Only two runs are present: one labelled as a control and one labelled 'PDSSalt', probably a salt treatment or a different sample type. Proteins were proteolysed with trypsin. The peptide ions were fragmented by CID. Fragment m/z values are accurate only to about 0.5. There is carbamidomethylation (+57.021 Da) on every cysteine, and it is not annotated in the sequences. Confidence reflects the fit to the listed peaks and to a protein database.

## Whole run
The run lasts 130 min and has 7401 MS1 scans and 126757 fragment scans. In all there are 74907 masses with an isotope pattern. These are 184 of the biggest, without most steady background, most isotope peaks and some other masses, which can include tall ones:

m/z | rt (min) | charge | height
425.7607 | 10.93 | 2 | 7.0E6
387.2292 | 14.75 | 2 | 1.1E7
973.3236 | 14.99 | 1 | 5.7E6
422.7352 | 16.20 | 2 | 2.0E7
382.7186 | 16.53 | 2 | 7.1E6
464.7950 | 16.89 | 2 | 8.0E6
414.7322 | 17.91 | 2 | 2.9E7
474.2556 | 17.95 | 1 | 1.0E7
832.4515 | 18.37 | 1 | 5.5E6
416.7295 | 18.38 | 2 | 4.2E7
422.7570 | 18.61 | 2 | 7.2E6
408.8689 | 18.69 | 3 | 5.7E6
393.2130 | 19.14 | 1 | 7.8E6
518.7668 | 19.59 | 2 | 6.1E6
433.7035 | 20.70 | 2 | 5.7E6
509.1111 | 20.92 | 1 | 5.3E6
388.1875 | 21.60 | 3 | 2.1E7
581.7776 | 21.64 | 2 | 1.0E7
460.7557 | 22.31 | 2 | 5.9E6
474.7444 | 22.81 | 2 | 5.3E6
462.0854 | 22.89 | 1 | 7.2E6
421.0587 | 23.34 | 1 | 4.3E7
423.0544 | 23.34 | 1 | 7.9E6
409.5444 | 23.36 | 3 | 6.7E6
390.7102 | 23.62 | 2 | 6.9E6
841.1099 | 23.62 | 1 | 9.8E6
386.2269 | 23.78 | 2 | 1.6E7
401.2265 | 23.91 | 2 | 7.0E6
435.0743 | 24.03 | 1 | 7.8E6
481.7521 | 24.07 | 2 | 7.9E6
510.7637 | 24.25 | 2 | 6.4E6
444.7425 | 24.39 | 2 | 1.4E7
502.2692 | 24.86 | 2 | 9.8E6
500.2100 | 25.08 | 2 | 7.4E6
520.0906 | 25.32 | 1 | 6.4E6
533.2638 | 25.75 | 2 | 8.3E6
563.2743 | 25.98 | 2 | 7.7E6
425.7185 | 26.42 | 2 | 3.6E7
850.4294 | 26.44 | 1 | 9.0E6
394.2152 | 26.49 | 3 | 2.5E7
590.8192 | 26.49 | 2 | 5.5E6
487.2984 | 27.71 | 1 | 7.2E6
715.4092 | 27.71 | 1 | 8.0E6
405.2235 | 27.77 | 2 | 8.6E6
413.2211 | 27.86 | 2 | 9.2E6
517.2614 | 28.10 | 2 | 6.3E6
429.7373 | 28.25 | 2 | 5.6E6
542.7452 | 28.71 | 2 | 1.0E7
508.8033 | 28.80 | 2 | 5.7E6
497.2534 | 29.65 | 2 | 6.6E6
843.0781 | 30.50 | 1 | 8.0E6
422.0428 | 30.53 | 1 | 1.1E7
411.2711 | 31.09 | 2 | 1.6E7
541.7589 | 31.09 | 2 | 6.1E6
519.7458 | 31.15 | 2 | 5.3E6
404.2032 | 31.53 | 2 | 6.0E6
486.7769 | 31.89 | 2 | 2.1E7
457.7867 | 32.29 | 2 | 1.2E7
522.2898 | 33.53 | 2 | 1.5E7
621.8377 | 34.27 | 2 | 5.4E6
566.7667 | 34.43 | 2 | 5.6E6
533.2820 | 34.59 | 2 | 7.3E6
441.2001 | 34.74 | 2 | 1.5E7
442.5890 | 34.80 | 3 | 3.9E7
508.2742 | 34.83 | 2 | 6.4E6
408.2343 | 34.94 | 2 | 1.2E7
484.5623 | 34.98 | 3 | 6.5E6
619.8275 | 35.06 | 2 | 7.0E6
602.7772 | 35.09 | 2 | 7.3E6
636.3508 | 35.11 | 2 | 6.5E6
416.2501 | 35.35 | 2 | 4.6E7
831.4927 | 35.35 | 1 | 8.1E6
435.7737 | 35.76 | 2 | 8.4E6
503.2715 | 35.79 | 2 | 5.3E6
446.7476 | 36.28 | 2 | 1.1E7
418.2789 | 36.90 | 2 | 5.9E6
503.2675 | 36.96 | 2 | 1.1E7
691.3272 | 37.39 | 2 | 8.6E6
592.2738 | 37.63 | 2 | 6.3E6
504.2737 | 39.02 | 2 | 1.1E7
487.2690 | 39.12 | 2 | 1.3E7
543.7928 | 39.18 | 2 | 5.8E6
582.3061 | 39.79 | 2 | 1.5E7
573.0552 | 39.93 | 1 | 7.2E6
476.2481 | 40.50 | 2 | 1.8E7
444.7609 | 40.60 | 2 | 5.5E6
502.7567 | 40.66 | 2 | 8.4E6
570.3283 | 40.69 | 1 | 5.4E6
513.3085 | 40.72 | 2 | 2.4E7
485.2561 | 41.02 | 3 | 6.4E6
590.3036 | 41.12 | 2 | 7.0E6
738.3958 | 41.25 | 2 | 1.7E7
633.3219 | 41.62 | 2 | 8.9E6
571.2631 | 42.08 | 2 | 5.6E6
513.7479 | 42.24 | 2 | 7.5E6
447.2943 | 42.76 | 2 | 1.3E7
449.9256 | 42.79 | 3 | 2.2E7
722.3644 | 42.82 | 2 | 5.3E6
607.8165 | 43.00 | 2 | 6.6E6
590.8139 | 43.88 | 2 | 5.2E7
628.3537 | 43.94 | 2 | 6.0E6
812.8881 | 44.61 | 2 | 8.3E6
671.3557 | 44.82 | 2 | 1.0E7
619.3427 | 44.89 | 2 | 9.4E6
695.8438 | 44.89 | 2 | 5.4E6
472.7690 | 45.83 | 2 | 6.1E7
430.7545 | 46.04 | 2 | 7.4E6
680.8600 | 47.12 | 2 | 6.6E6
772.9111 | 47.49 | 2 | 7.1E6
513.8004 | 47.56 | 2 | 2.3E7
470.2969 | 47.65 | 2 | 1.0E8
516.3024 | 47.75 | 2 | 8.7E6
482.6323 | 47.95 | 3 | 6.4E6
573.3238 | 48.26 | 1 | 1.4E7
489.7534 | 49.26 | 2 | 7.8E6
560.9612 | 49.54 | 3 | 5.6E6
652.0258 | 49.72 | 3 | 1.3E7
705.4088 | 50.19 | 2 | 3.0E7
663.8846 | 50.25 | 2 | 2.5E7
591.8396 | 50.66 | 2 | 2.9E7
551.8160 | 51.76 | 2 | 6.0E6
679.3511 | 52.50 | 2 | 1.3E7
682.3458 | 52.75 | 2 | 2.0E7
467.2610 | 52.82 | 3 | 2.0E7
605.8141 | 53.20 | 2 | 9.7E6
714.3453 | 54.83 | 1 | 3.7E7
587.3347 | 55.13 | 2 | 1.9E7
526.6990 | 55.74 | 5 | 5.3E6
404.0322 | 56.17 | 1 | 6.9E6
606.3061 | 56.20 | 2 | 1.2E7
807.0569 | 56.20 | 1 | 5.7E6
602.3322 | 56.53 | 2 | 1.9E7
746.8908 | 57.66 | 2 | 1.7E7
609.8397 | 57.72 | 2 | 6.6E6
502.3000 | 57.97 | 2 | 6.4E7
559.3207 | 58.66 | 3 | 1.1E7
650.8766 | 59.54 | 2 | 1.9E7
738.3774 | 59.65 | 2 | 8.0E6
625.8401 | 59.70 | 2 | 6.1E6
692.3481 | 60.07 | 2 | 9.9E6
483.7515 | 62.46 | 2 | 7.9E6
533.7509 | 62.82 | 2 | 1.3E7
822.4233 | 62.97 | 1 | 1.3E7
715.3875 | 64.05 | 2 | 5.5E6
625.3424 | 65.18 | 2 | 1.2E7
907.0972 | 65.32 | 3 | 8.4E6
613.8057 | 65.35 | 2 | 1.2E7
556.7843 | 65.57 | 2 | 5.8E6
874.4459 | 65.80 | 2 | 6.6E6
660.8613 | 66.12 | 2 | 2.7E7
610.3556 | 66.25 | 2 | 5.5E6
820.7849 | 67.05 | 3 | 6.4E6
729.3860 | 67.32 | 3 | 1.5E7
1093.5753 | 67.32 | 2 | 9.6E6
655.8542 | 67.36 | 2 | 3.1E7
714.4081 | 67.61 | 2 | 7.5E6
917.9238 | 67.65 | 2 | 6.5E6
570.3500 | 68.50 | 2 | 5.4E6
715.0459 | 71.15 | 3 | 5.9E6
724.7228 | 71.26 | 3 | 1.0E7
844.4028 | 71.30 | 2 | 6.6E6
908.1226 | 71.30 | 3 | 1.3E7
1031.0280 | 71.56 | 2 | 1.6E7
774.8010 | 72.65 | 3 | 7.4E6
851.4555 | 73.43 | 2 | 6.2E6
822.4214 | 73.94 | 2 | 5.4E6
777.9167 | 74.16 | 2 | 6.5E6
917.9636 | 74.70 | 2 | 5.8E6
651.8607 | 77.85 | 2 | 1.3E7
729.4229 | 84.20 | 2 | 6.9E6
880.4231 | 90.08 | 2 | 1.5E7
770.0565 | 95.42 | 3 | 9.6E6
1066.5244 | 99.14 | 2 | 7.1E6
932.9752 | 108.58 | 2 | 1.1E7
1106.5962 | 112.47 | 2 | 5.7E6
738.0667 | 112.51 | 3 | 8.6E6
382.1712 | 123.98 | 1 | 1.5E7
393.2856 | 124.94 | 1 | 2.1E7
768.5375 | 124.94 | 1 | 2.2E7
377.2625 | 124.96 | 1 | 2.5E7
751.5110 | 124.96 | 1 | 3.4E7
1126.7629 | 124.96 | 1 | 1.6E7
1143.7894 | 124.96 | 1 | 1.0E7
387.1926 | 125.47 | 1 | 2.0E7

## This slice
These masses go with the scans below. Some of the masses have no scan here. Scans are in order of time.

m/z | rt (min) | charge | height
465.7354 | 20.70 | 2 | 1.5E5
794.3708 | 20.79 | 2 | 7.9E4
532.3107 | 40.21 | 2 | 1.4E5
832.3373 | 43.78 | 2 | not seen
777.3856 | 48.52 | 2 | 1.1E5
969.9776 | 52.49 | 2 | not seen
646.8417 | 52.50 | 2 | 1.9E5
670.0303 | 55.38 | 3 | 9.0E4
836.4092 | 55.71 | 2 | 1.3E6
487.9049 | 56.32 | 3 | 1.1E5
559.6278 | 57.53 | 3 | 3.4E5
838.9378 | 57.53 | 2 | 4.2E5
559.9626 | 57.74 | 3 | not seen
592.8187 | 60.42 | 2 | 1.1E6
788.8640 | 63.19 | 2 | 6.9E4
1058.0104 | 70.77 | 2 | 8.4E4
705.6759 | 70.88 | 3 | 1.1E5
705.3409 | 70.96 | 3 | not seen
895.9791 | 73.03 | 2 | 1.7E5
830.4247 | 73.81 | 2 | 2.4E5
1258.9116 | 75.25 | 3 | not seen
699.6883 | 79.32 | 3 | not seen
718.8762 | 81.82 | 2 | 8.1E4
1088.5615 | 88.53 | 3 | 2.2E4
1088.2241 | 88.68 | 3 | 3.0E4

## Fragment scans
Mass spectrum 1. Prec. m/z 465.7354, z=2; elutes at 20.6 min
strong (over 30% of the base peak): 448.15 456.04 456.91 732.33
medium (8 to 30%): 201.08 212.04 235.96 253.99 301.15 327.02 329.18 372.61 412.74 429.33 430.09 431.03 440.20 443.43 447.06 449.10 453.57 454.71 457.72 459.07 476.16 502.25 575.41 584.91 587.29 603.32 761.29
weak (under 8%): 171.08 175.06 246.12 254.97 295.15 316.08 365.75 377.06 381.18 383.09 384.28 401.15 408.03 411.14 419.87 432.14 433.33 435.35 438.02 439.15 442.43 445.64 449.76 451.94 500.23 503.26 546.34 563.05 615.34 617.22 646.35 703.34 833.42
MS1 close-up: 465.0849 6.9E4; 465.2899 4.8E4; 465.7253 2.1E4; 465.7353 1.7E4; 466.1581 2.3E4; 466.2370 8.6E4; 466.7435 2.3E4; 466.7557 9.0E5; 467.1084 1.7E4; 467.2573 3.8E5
Proposed peptide: ADELANAAR (confidence 0.98)
Peak assignments:
175.06,y1
246.12,y2
431.03,y4
502.25,y5
615.34,y6
372.61,y7^2+
316.08,b3
429.33,b4
500.23,b5
411.14,b4-H2O
401.15,a4
456.91,precursor-H2O^2+
432.14,y4 isotope
503.26,y5 isotope

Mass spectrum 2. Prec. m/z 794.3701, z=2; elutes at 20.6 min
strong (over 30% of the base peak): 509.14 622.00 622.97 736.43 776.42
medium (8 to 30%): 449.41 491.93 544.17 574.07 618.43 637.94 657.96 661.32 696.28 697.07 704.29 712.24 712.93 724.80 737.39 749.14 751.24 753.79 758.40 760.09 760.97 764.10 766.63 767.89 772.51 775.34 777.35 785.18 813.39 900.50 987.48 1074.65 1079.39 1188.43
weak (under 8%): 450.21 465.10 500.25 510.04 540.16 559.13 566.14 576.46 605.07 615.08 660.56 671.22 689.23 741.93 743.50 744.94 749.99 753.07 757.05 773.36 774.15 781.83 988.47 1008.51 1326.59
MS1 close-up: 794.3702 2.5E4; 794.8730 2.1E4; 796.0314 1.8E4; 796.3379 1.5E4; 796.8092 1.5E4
Proposed peptide: ADAAANSSSPTANPASR (confidence 0.99)
Peak assignments:
544.17,y5
813.39,y8
900.50,y9
987.48,y10
1074.65,y11
1188.43,y12
775.34,b9
1326.59,b15
671.22,b8-NH3
785.18,precursor-H2O^2+
988.47,y10 isotope

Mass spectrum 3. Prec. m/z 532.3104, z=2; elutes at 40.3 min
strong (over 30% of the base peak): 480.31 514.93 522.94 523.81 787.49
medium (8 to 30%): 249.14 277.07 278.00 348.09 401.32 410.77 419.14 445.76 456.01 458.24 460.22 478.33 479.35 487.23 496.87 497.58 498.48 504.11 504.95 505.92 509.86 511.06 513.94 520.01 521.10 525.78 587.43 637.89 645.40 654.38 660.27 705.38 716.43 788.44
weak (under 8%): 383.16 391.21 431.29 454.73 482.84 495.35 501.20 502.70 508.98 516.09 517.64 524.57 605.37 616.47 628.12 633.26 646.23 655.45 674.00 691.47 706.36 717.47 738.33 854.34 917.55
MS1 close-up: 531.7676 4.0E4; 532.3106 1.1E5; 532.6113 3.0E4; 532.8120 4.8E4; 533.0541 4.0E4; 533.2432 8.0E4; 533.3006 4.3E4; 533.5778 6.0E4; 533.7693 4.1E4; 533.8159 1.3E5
Proposed peptide: IYAAITNAVK (confidence 0.75) / something unlisted (confidence 0.25)
Peak assignments:
431.29,y4
645.40,y6
716.43,y7
787.49,y8
277.07,b2
348.09,b3
419.14,b4
633.26,b6
917.55,b9
249.14,a2
391.21,a4
605.37,a6
522.94,precursor-H2O^2+
646.23,y6 isotope
717.47,y7 isotope
788.44,y8 isotope

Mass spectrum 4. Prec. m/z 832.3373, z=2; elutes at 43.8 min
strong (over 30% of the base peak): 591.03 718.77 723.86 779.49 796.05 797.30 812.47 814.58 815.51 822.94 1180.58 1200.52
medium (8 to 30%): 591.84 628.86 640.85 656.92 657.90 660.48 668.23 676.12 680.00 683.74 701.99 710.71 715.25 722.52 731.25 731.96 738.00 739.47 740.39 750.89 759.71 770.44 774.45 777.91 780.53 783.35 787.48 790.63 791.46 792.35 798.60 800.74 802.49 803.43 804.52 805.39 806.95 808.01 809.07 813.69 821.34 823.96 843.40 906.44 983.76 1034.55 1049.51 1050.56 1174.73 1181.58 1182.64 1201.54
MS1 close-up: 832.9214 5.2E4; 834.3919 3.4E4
Proposed peptide: CMGDPDADADNDVLR (confidence 0.90)
Peak assignments:
731.25,y6
802.49,y7
1200.52,y11
676.12,b6
822.94,precursor-H2O^2+
1201.54,y11 isotope

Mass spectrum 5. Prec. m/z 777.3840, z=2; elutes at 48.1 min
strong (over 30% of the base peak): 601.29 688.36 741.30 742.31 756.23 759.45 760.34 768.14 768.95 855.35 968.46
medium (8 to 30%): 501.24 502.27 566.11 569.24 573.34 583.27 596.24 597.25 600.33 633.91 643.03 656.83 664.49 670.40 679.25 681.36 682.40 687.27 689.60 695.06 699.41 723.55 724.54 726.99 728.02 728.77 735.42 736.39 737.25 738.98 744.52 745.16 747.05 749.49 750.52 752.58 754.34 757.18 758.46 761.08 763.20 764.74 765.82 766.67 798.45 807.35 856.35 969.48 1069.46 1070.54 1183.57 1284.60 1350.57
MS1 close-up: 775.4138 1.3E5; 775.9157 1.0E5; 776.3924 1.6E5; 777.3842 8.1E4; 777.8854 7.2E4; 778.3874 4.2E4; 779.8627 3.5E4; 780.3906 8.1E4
Proposed peptide: LGVTNTIVCNYDGK (confidence 0.99)
Peak assignments:
596.24,y5
756.23,y6
855.35,y7
968.46,y8
1069.46,y9
1183.57,y10
1284.60,y11
643.03,y11^2+
699.41,b7
798.45,b8
1350.57,b12
569.24,b6-NH3
681.36,b7-H2O
682.40,b7-NH3
768.14,precursor-H2O^2+
757.18,y6 isotope
856.35,y7 isotope
969.48,y8 isotope
1070.54,y9 isotope

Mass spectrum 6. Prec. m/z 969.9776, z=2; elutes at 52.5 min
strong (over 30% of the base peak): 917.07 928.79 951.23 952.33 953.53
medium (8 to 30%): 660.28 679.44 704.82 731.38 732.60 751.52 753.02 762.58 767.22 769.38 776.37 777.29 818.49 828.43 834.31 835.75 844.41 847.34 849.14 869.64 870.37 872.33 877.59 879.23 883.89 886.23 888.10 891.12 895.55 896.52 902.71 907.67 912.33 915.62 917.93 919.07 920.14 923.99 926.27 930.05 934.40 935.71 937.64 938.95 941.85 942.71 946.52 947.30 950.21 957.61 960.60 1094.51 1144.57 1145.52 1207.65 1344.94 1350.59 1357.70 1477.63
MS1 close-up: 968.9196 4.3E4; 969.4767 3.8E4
Proposed peptide: AETEYTVTQAIAAQEANK selected as M+1 (confidence 0.90)
Peak assignments:
660.28,y6
731.38,y7
844.41,y8
915.62,y9
1144.57,y11
1344.94,y13
869.64,y16^2+
895.55,b8
1094.51,b10
1207.65,b11
1477.63,b14
776.37,b7-H2O
960.60,precursor-H2O^2+
777.29,b7-H2O isotope
1145.52,y11 isotope

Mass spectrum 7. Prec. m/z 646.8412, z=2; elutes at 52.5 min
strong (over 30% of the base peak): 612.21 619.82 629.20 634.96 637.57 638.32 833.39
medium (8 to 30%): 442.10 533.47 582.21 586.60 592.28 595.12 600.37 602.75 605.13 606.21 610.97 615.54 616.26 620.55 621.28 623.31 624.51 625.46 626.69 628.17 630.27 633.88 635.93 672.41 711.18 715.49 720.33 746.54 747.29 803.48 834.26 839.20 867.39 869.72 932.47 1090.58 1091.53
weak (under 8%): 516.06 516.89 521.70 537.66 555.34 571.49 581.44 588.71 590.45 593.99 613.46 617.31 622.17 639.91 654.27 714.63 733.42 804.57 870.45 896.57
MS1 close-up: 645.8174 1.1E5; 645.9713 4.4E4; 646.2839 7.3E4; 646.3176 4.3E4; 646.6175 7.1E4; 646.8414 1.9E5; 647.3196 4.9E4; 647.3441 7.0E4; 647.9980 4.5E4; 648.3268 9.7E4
Proposed peptide: TTGTVLVEMVDK (confidence 0.99)
Peak assignments:
621.28,y5
720.33,y6
833.39,y7
1090.58,y10
672.41,b7
442.10,b5-H2O
555.34,b6-H2O
654.27,b7-H2O
932.47,y8 or b9
637.57,precursor-H2O^2+
622.17,y5 isotope
834.26,y7 isotope
1091.53,y10 isotope

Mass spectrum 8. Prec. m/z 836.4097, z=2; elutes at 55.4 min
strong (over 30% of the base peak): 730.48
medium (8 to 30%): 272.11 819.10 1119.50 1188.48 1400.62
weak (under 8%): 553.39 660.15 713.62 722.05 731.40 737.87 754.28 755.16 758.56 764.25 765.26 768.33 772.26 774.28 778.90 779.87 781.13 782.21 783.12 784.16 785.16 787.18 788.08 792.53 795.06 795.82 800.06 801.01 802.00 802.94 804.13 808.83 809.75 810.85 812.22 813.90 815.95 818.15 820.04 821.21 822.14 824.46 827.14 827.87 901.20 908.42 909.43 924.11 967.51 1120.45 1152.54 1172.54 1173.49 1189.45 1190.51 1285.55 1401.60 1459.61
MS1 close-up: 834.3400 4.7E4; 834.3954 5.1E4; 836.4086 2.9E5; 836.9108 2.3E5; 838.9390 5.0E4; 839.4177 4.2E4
Proposed peptide: VLPGDAPNPNYFDPR (confidence 0.99)
Peak assignments:
272.11,y2
908.42,y7
1119.50,y9
730.48,y13^2+
764.25,b8
1400.62,b13
1172.54,y10-H2O
1173.49,y10-NH3
909.43,y7 isotope
1401.60,b13 isotope

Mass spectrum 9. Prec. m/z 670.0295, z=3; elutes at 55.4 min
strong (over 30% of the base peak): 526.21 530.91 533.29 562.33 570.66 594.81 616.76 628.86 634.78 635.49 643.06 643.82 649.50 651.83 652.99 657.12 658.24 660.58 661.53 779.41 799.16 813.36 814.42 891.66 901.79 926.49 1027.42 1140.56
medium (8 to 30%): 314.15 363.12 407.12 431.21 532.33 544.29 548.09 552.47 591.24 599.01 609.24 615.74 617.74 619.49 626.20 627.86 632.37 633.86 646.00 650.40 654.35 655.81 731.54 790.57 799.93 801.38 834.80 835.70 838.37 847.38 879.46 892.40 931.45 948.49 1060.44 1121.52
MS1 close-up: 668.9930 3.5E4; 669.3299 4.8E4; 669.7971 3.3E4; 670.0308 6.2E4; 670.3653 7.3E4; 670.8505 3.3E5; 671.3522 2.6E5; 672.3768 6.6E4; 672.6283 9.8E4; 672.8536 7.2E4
Proposed peptide: LILAHDLATPAELKDMEK (confidence 0.50) / LLLAHDLATPAELKDMEK (confidence 0.50)
Peak assignments (top candidate):
407.12,y3
892.40,y7
1060.44,y9
530.91,y9^2+
616.76,y11^2+
533.29,y14^3+
834.80,y15^2+
891.66,y16^2+
594.81,y16^3+
847.38,b8
801.38,b15^2+
931.45,b17^2+
790.57,y14-H2O^2+
632.37,y5-H2O or y17^3+
948.49,b9 or y17^2+

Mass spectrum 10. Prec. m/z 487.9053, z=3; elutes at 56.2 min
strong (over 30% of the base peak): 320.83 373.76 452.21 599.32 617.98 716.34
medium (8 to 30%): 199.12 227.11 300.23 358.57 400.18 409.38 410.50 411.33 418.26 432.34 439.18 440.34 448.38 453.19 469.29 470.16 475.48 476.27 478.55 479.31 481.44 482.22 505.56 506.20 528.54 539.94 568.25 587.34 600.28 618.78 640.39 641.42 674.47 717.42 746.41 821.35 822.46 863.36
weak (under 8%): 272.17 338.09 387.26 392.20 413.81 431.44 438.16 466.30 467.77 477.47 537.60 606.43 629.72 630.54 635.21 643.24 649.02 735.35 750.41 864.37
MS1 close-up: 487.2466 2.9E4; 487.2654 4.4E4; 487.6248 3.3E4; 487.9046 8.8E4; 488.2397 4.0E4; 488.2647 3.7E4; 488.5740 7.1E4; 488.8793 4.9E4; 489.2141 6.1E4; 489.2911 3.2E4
Proposed peptide: KDITEEFFNYR (confidence 0.99)
Peak assignments:
338.09,y2
452.21,y3
599.32,y4
300.23,y4^2+
746.41,y5
373.76,y5^2+
438.16,y6^2+
587.34,b5
716.34,b6
358.57,b6^2+
863.36,b7
432.34,b7^2+
506.20,b8^2+
227.11,b2-NH3 or y3^2+
453.19,y3 isotope
600.28,y4 isotope
717.42,b6 isotope
864.37,b7 isotope

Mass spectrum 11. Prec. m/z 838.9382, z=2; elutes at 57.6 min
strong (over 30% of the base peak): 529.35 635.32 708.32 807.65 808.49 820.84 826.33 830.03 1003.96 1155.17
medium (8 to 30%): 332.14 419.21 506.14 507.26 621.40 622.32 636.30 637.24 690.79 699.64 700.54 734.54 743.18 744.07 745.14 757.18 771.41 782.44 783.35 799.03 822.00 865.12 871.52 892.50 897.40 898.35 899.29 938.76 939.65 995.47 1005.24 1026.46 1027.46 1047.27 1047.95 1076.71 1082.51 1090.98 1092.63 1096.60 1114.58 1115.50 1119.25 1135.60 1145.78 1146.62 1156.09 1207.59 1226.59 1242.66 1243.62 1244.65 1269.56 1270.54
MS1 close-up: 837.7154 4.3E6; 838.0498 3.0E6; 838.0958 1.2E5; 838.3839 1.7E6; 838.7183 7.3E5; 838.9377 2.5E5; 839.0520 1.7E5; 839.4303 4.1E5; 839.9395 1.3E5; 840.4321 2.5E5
Proposed peptide: QELVDSLGTIASSGTAK (confidence 0.90)
Peak assignments:
621.40,y7
734.54,y8
892.50,y10
1092.63,y12
1207.59,y13
830.03,precursor-H2O^2+

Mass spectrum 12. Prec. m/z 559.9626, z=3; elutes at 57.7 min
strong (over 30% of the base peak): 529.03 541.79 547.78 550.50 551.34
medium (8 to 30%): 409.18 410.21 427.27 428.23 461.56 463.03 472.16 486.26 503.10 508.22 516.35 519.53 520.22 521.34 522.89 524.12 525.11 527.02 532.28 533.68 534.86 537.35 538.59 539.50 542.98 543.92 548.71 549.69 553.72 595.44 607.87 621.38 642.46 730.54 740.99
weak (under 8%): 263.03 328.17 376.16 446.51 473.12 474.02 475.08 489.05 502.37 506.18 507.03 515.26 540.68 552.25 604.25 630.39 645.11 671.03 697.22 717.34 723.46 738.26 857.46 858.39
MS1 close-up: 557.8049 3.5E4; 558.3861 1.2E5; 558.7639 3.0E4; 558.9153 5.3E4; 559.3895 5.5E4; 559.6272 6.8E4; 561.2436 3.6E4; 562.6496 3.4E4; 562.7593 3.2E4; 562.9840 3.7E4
Proposed peptide: QELVDSLGTIASSGTAK selected as M+1 (confidence 0.85) / something unlisted (confidence 0.15)
Peak assignments:
376.16,y4
550.50,y6
621.38,y7
529.03,b10^2+
607.87,b12^2+
730.54,b15^2+
532.28,y6-H2O
553.72,precursor-H2O^3+

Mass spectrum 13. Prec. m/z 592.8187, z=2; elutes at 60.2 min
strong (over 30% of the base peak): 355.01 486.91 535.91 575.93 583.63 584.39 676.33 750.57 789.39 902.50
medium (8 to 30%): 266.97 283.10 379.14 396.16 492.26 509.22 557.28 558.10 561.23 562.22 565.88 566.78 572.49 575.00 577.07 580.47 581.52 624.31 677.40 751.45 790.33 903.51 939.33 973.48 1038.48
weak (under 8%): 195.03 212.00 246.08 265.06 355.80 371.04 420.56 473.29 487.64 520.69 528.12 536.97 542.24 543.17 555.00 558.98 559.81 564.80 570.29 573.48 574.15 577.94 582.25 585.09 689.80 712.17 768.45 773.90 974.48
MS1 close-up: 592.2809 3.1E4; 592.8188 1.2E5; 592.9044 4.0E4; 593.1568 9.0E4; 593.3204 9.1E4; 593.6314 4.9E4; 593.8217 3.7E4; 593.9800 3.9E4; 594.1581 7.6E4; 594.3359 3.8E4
Proposed peptide: NPALLDWEVK (confidence 0.99)
Peak assignments:
246.08,y2
561.23,y4
676.33,y5
789.39,y6
902.50,y7
973.48,y8
535.91,y9^2+
212.00,b2
283.10,b3
396.16,b4
509.22,b5
624.31,b6
939.33,b8
1038.48,b9
195.03,b2-NH3
265.06,b3-H2O
379.14,b4-NH3
492.26,b5-NH3
583.63,precursor-H2O^2+
677.40,y5 isotope
790.33,y6 isotope
903.51,y7 isotope
974.48,y8 isotope

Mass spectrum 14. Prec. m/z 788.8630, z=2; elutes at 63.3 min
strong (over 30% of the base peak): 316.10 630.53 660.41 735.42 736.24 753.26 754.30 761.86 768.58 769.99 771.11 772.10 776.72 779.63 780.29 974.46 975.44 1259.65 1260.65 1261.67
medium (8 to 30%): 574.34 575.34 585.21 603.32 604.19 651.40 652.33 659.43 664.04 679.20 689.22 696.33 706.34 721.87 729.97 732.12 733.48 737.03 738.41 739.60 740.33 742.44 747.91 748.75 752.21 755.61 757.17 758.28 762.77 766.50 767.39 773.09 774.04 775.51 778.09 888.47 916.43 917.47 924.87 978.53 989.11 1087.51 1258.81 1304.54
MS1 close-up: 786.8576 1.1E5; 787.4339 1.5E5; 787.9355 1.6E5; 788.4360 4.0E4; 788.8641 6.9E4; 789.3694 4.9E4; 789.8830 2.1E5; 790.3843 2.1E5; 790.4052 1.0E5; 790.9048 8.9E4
Proposed peptide: SWTDIGDLDEAAAGR (confidence 0.99)
Peak assignments:
574.34,y6
689.22,y7
917.47,y9
974.46,y10
1087.51,y11
603.32,b5
660.41,b6
775.51,b7
888.47,b8
585.21,b5-H2O
779.63,precursor-H2O^2+
975.44,y10 isotope

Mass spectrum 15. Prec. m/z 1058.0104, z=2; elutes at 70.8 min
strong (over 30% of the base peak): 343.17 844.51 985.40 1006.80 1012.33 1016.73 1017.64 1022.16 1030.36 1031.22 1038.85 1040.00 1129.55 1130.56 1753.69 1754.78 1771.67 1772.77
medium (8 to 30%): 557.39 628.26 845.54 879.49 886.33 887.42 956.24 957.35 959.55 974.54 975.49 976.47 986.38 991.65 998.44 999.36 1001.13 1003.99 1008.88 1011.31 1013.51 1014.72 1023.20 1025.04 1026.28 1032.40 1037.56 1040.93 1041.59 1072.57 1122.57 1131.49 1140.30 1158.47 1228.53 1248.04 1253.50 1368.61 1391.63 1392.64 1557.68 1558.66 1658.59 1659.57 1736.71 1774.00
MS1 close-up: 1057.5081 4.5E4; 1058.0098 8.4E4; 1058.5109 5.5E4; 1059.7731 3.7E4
Proposed peptide: AMLDEYYVGDIDTATIPAR selected as M+1 (confidence 0.99)
Peak assignments:
343.17,y3
557.39,y5
628.26,y6
844.51,y8
1072.57,y10
1129.55,y11
1228.53,y12
1391.63,y13
1022.16,y18^2+
886.33,b7
985.40,b8
1557.68,b14
1658.59,b15
1771.67,b16
1753.69,b16-H2O
957.35,a8 or y9
845.54,y8 isotope
986.38,b8 isotope
1130.56,y11 isotope
1392.64,y13 isotope
1659.57,b15 isotope
1754.78,b16-H2O isotope
1772.77,b16 isotope

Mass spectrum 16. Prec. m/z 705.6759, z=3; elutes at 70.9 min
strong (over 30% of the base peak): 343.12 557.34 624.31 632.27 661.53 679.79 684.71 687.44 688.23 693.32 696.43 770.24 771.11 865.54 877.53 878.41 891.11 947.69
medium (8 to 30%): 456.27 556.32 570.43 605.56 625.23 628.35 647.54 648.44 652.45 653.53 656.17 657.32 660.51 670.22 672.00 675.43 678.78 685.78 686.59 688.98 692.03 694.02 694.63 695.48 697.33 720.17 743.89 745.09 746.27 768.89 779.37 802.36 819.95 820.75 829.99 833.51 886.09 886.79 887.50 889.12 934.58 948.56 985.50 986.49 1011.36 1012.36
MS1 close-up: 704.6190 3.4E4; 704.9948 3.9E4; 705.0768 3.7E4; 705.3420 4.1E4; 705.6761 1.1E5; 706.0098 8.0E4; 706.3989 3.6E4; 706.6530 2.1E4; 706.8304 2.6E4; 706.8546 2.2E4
Proposed peptide: AMLDEYYVGDIDTATIPAR selected as M+1 (confidence 0.90)
Peak assignments:
343.12,y3
456.27,y4
557.34,y5
628.35,y6
696.43,y13^2+
985.50,b8
693.32,b12^2+
743.89,b13^2+
779.37,b14^2+
829.99,b15^2+
877.53,b16-H2O^2+
986.49,b8 isotope

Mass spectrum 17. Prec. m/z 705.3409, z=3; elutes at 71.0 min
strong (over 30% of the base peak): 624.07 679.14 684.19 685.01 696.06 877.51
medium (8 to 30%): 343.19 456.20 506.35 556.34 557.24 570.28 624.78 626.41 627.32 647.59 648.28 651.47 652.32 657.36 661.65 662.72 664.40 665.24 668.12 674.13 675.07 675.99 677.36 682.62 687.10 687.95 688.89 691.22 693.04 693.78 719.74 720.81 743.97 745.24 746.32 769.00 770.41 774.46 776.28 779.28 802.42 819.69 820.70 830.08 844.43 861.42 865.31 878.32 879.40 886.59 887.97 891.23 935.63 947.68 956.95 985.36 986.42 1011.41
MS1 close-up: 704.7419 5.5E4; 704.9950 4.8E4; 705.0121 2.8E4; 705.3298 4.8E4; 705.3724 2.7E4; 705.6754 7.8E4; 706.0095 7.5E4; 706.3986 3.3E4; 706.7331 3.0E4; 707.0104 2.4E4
Proposed peptide: AMLDEYYVGDIDTATIPAR (confidence 0.90)
Peak assignments:
343.19,y3
456.20,y4
557.24,y5
844.43,y8
696.06,y13^2+
985.36,b8
743.97,b13^2+
779.28,b14^2+
830.08,b15^2+
684.19,b12-H2O^2+
877.51,b16-H2O^2+
986.42,b8 isotope

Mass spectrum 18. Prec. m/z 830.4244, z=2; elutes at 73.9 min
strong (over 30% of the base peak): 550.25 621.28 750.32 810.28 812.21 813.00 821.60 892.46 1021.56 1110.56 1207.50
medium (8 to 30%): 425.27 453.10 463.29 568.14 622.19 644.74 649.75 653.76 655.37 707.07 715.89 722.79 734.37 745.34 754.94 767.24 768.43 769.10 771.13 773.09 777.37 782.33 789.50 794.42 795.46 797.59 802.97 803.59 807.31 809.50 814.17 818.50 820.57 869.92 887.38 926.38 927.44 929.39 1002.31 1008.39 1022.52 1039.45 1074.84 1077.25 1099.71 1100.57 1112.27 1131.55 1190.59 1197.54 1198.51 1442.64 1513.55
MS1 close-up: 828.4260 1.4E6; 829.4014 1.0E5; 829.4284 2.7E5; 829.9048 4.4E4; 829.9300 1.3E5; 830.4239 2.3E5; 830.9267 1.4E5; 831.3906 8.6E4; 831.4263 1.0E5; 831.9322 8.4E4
Relative to scan 11, this peptide measures about 17.03 Da lighter. The peaks in common include scan 11's y7, y8, y10 and y13.
Proposed peptide: [Gln->pyro-Glu]-QELVDSLGTIASSGTAK (confidence 0.99)
Peak assignments:
463.29,y5
550.25,y6
621.28,y7
734.37,y8
892.46,y10
1207.50,y13
453.10,b4
568.14,b5
655.37,b6
768.43,b7
926.38,b9
1039.45,b10
1110.56,b11
1197.54,b12
1442.64,b15
1190.59,y13-NH3
750.32,b7-H2O
807.31,b8-H2O
1021.56,b10-H2O
425.27,a4
821.60,precursor-H2O^2+
622.19,y7 isotope
1022.52,b10-H2O isotope

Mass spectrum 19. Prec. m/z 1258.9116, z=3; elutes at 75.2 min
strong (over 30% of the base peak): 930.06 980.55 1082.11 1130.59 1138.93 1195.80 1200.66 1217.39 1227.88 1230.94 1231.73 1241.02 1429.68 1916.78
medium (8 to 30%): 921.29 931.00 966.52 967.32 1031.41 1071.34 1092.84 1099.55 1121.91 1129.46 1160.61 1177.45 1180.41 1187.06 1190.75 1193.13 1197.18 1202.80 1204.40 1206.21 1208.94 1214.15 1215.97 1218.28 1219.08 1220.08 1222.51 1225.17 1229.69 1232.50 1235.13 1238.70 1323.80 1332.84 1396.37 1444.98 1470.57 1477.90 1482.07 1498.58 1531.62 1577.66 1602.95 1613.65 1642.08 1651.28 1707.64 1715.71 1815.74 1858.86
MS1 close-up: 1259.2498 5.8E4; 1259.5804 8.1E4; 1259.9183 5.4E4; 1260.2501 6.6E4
Proposed peptide: ANCPQSGGNSNLANLDTTTPNAFDNAYYTNLLSQK (confidence 0.90)
Peak assignments:
966.52,y8
1129.46,y9
1200.66,y10
1429.68,y12
1858.86,y16
930.06,y16^2+
980.55,y17^2+
1138.93,y20^2+
1195.80,y21^2+
1602.95,y30^2+
1498.58,b15
1613.65,b16
1815.74,b18
1916.78,b19
1230.94,b24^2+
1323.80,b26^2+

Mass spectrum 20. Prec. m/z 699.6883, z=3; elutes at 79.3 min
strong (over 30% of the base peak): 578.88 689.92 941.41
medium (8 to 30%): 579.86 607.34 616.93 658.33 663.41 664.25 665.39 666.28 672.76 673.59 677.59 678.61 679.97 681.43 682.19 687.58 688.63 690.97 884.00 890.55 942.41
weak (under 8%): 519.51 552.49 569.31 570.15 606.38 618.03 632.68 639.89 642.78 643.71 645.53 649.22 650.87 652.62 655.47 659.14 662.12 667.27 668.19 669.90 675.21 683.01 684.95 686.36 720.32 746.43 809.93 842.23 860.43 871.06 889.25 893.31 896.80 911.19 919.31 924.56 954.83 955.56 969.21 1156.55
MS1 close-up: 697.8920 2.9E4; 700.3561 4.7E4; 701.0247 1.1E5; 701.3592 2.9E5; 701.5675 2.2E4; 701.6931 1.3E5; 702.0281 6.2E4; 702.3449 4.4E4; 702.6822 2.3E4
Proposed peptide: ILEGADQDVPPELLDMVSR (confidence 0.90)
Peak assignments:
607.34,y5
720.32,y6
1156.55,y10
578.88,y10^2+
941.41,b9
942.41,b9 isotope

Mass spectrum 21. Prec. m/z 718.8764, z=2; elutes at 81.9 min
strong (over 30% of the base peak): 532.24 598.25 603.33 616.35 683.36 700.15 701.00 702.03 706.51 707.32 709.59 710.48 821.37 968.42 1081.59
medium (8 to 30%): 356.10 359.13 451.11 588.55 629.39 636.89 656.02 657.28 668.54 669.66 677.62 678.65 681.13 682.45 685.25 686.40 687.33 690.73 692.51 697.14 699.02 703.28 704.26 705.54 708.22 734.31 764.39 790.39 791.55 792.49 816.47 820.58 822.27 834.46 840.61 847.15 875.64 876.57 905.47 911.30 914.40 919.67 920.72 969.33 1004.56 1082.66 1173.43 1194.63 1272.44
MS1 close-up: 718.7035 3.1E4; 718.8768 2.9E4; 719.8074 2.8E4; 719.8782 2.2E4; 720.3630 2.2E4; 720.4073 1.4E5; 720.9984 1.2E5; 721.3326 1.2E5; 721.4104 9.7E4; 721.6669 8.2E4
Proposed peptide: ELILFSMADLER (confidence 0.99)
Peak assignments:
532.24,y4
603.33,y5
734.31,y6
821.37,y7
968.42,y8
1081.59,y9
1194.63,y10
356.10,b3
616.35,b5
834.46,b7
905.47,b8
816.47,b7-H2O
598.25,y10^2+ or b5-H2O
709.59,precursor-H2O^2+
822.27,y7 isotope
969.33,y8 isotope
1082.66,y9 isotope

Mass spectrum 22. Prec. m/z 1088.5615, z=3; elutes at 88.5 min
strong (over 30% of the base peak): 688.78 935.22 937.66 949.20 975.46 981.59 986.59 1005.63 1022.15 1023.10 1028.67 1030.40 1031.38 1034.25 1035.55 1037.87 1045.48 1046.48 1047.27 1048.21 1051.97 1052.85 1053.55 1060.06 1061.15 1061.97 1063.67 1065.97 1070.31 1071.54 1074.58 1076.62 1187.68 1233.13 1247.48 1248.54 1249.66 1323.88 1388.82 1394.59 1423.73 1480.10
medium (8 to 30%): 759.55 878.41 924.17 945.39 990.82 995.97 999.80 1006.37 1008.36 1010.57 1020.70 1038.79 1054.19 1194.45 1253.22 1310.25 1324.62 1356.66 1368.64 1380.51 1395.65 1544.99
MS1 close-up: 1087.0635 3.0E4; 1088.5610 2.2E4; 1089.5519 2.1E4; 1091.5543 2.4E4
Proposed peptide: LIEAERPDLIAFTGDNIFGGSATDAAESLLR selected as M+1 (confidence 0.90)
Peak assignments:
759.55,y7
975.46,y9
1046.48,y10
1247.48,y13
1394.59,y14
924.17,b8
1368.64,b12
878.41,b16^2+
935.22,b17^2+
1008.36,b18^2+
1065.97,b20^2+
1323.88,b26^2+
1544.99,b30^2+
999.80,b18-H2O^2+ or b18-NH3^2+
1248.54,y13 isotope
1395.65,y14 isotope

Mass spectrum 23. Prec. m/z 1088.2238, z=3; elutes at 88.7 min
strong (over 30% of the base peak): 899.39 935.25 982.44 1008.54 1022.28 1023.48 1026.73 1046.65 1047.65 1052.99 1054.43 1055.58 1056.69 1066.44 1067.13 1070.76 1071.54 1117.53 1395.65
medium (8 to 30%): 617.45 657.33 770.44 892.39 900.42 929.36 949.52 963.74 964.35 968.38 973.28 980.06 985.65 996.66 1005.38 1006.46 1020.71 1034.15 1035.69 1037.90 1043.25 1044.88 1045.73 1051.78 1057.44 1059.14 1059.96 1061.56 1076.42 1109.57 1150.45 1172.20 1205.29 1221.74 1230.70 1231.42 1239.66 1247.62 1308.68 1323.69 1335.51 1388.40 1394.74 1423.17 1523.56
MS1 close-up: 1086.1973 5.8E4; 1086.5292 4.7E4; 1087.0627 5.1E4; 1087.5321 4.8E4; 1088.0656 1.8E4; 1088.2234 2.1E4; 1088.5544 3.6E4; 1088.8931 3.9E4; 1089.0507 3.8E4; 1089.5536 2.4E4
Proposed peptide: LIEAERPDLIAFTGDNIFGGSATDAAESLLR (confidence 0.90)
Peak assignments:
617.45,y5
1046.65,y10
1247.62,y13
1394.74,y14
1150.45,b10
1221.74,b11
935.25,b17^2+
1008.54,b18^2+
1323.69,b26^2+
1388.40,b27^2+
1047.65,y10 isotope

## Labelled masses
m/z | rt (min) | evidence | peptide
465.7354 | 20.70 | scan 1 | ADELANAAR
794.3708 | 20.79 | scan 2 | ADAAANSSSPTANPASR
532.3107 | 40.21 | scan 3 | IYAAITNAVK (uncertain)
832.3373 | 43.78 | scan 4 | CMGDPDADADNDVLR
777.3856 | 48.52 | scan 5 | LGVTNTIVCNYDGK
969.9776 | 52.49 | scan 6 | AETEYTVTQAIAAQEANK selected as M+1
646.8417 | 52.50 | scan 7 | TTGTVLVEMVDK
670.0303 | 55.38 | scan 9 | LILAHDLATPAELKDMEK (I or L uncertain)
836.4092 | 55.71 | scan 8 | VLPGDAPNPNYFDPR
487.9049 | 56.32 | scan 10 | KDITEEFFNYR
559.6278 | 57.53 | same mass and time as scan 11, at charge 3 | QELVDSLGTIASSGTAK
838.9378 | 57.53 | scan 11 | QELVDSLGTIASSGTAK
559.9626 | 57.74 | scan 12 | QELVDSLGTIASSGTAK selected as M+1
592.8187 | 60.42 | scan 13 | NPALLDWEVK
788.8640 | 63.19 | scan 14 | SWTDIGDLDEAAAGR
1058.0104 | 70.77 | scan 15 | AMLDEYYVGDIDTATIPAR selected as M+1
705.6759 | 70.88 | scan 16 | AMLDEYYVGDIDTATIPAR selected as M+1
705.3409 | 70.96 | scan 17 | AMLDEYYVGDIDTATIPAR
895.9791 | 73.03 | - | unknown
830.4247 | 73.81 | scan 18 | [Gln->pyro-Glu]-QELVDSLGTIASSGTAK
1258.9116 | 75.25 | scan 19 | ANCPQSGGNSNLANLDTTTPNAFDNAYYTNLLSQK
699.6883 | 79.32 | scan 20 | ILEGADQDVPPELLDMVSR
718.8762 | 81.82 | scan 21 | ELILFSMADLER
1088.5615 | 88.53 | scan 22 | LIEAERPDLIAFTGDNIFGGSATDAAESLLR selected as M+1
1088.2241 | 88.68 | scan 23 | LIEAERPDLIAFTGDNIFGGSATDAAESLLR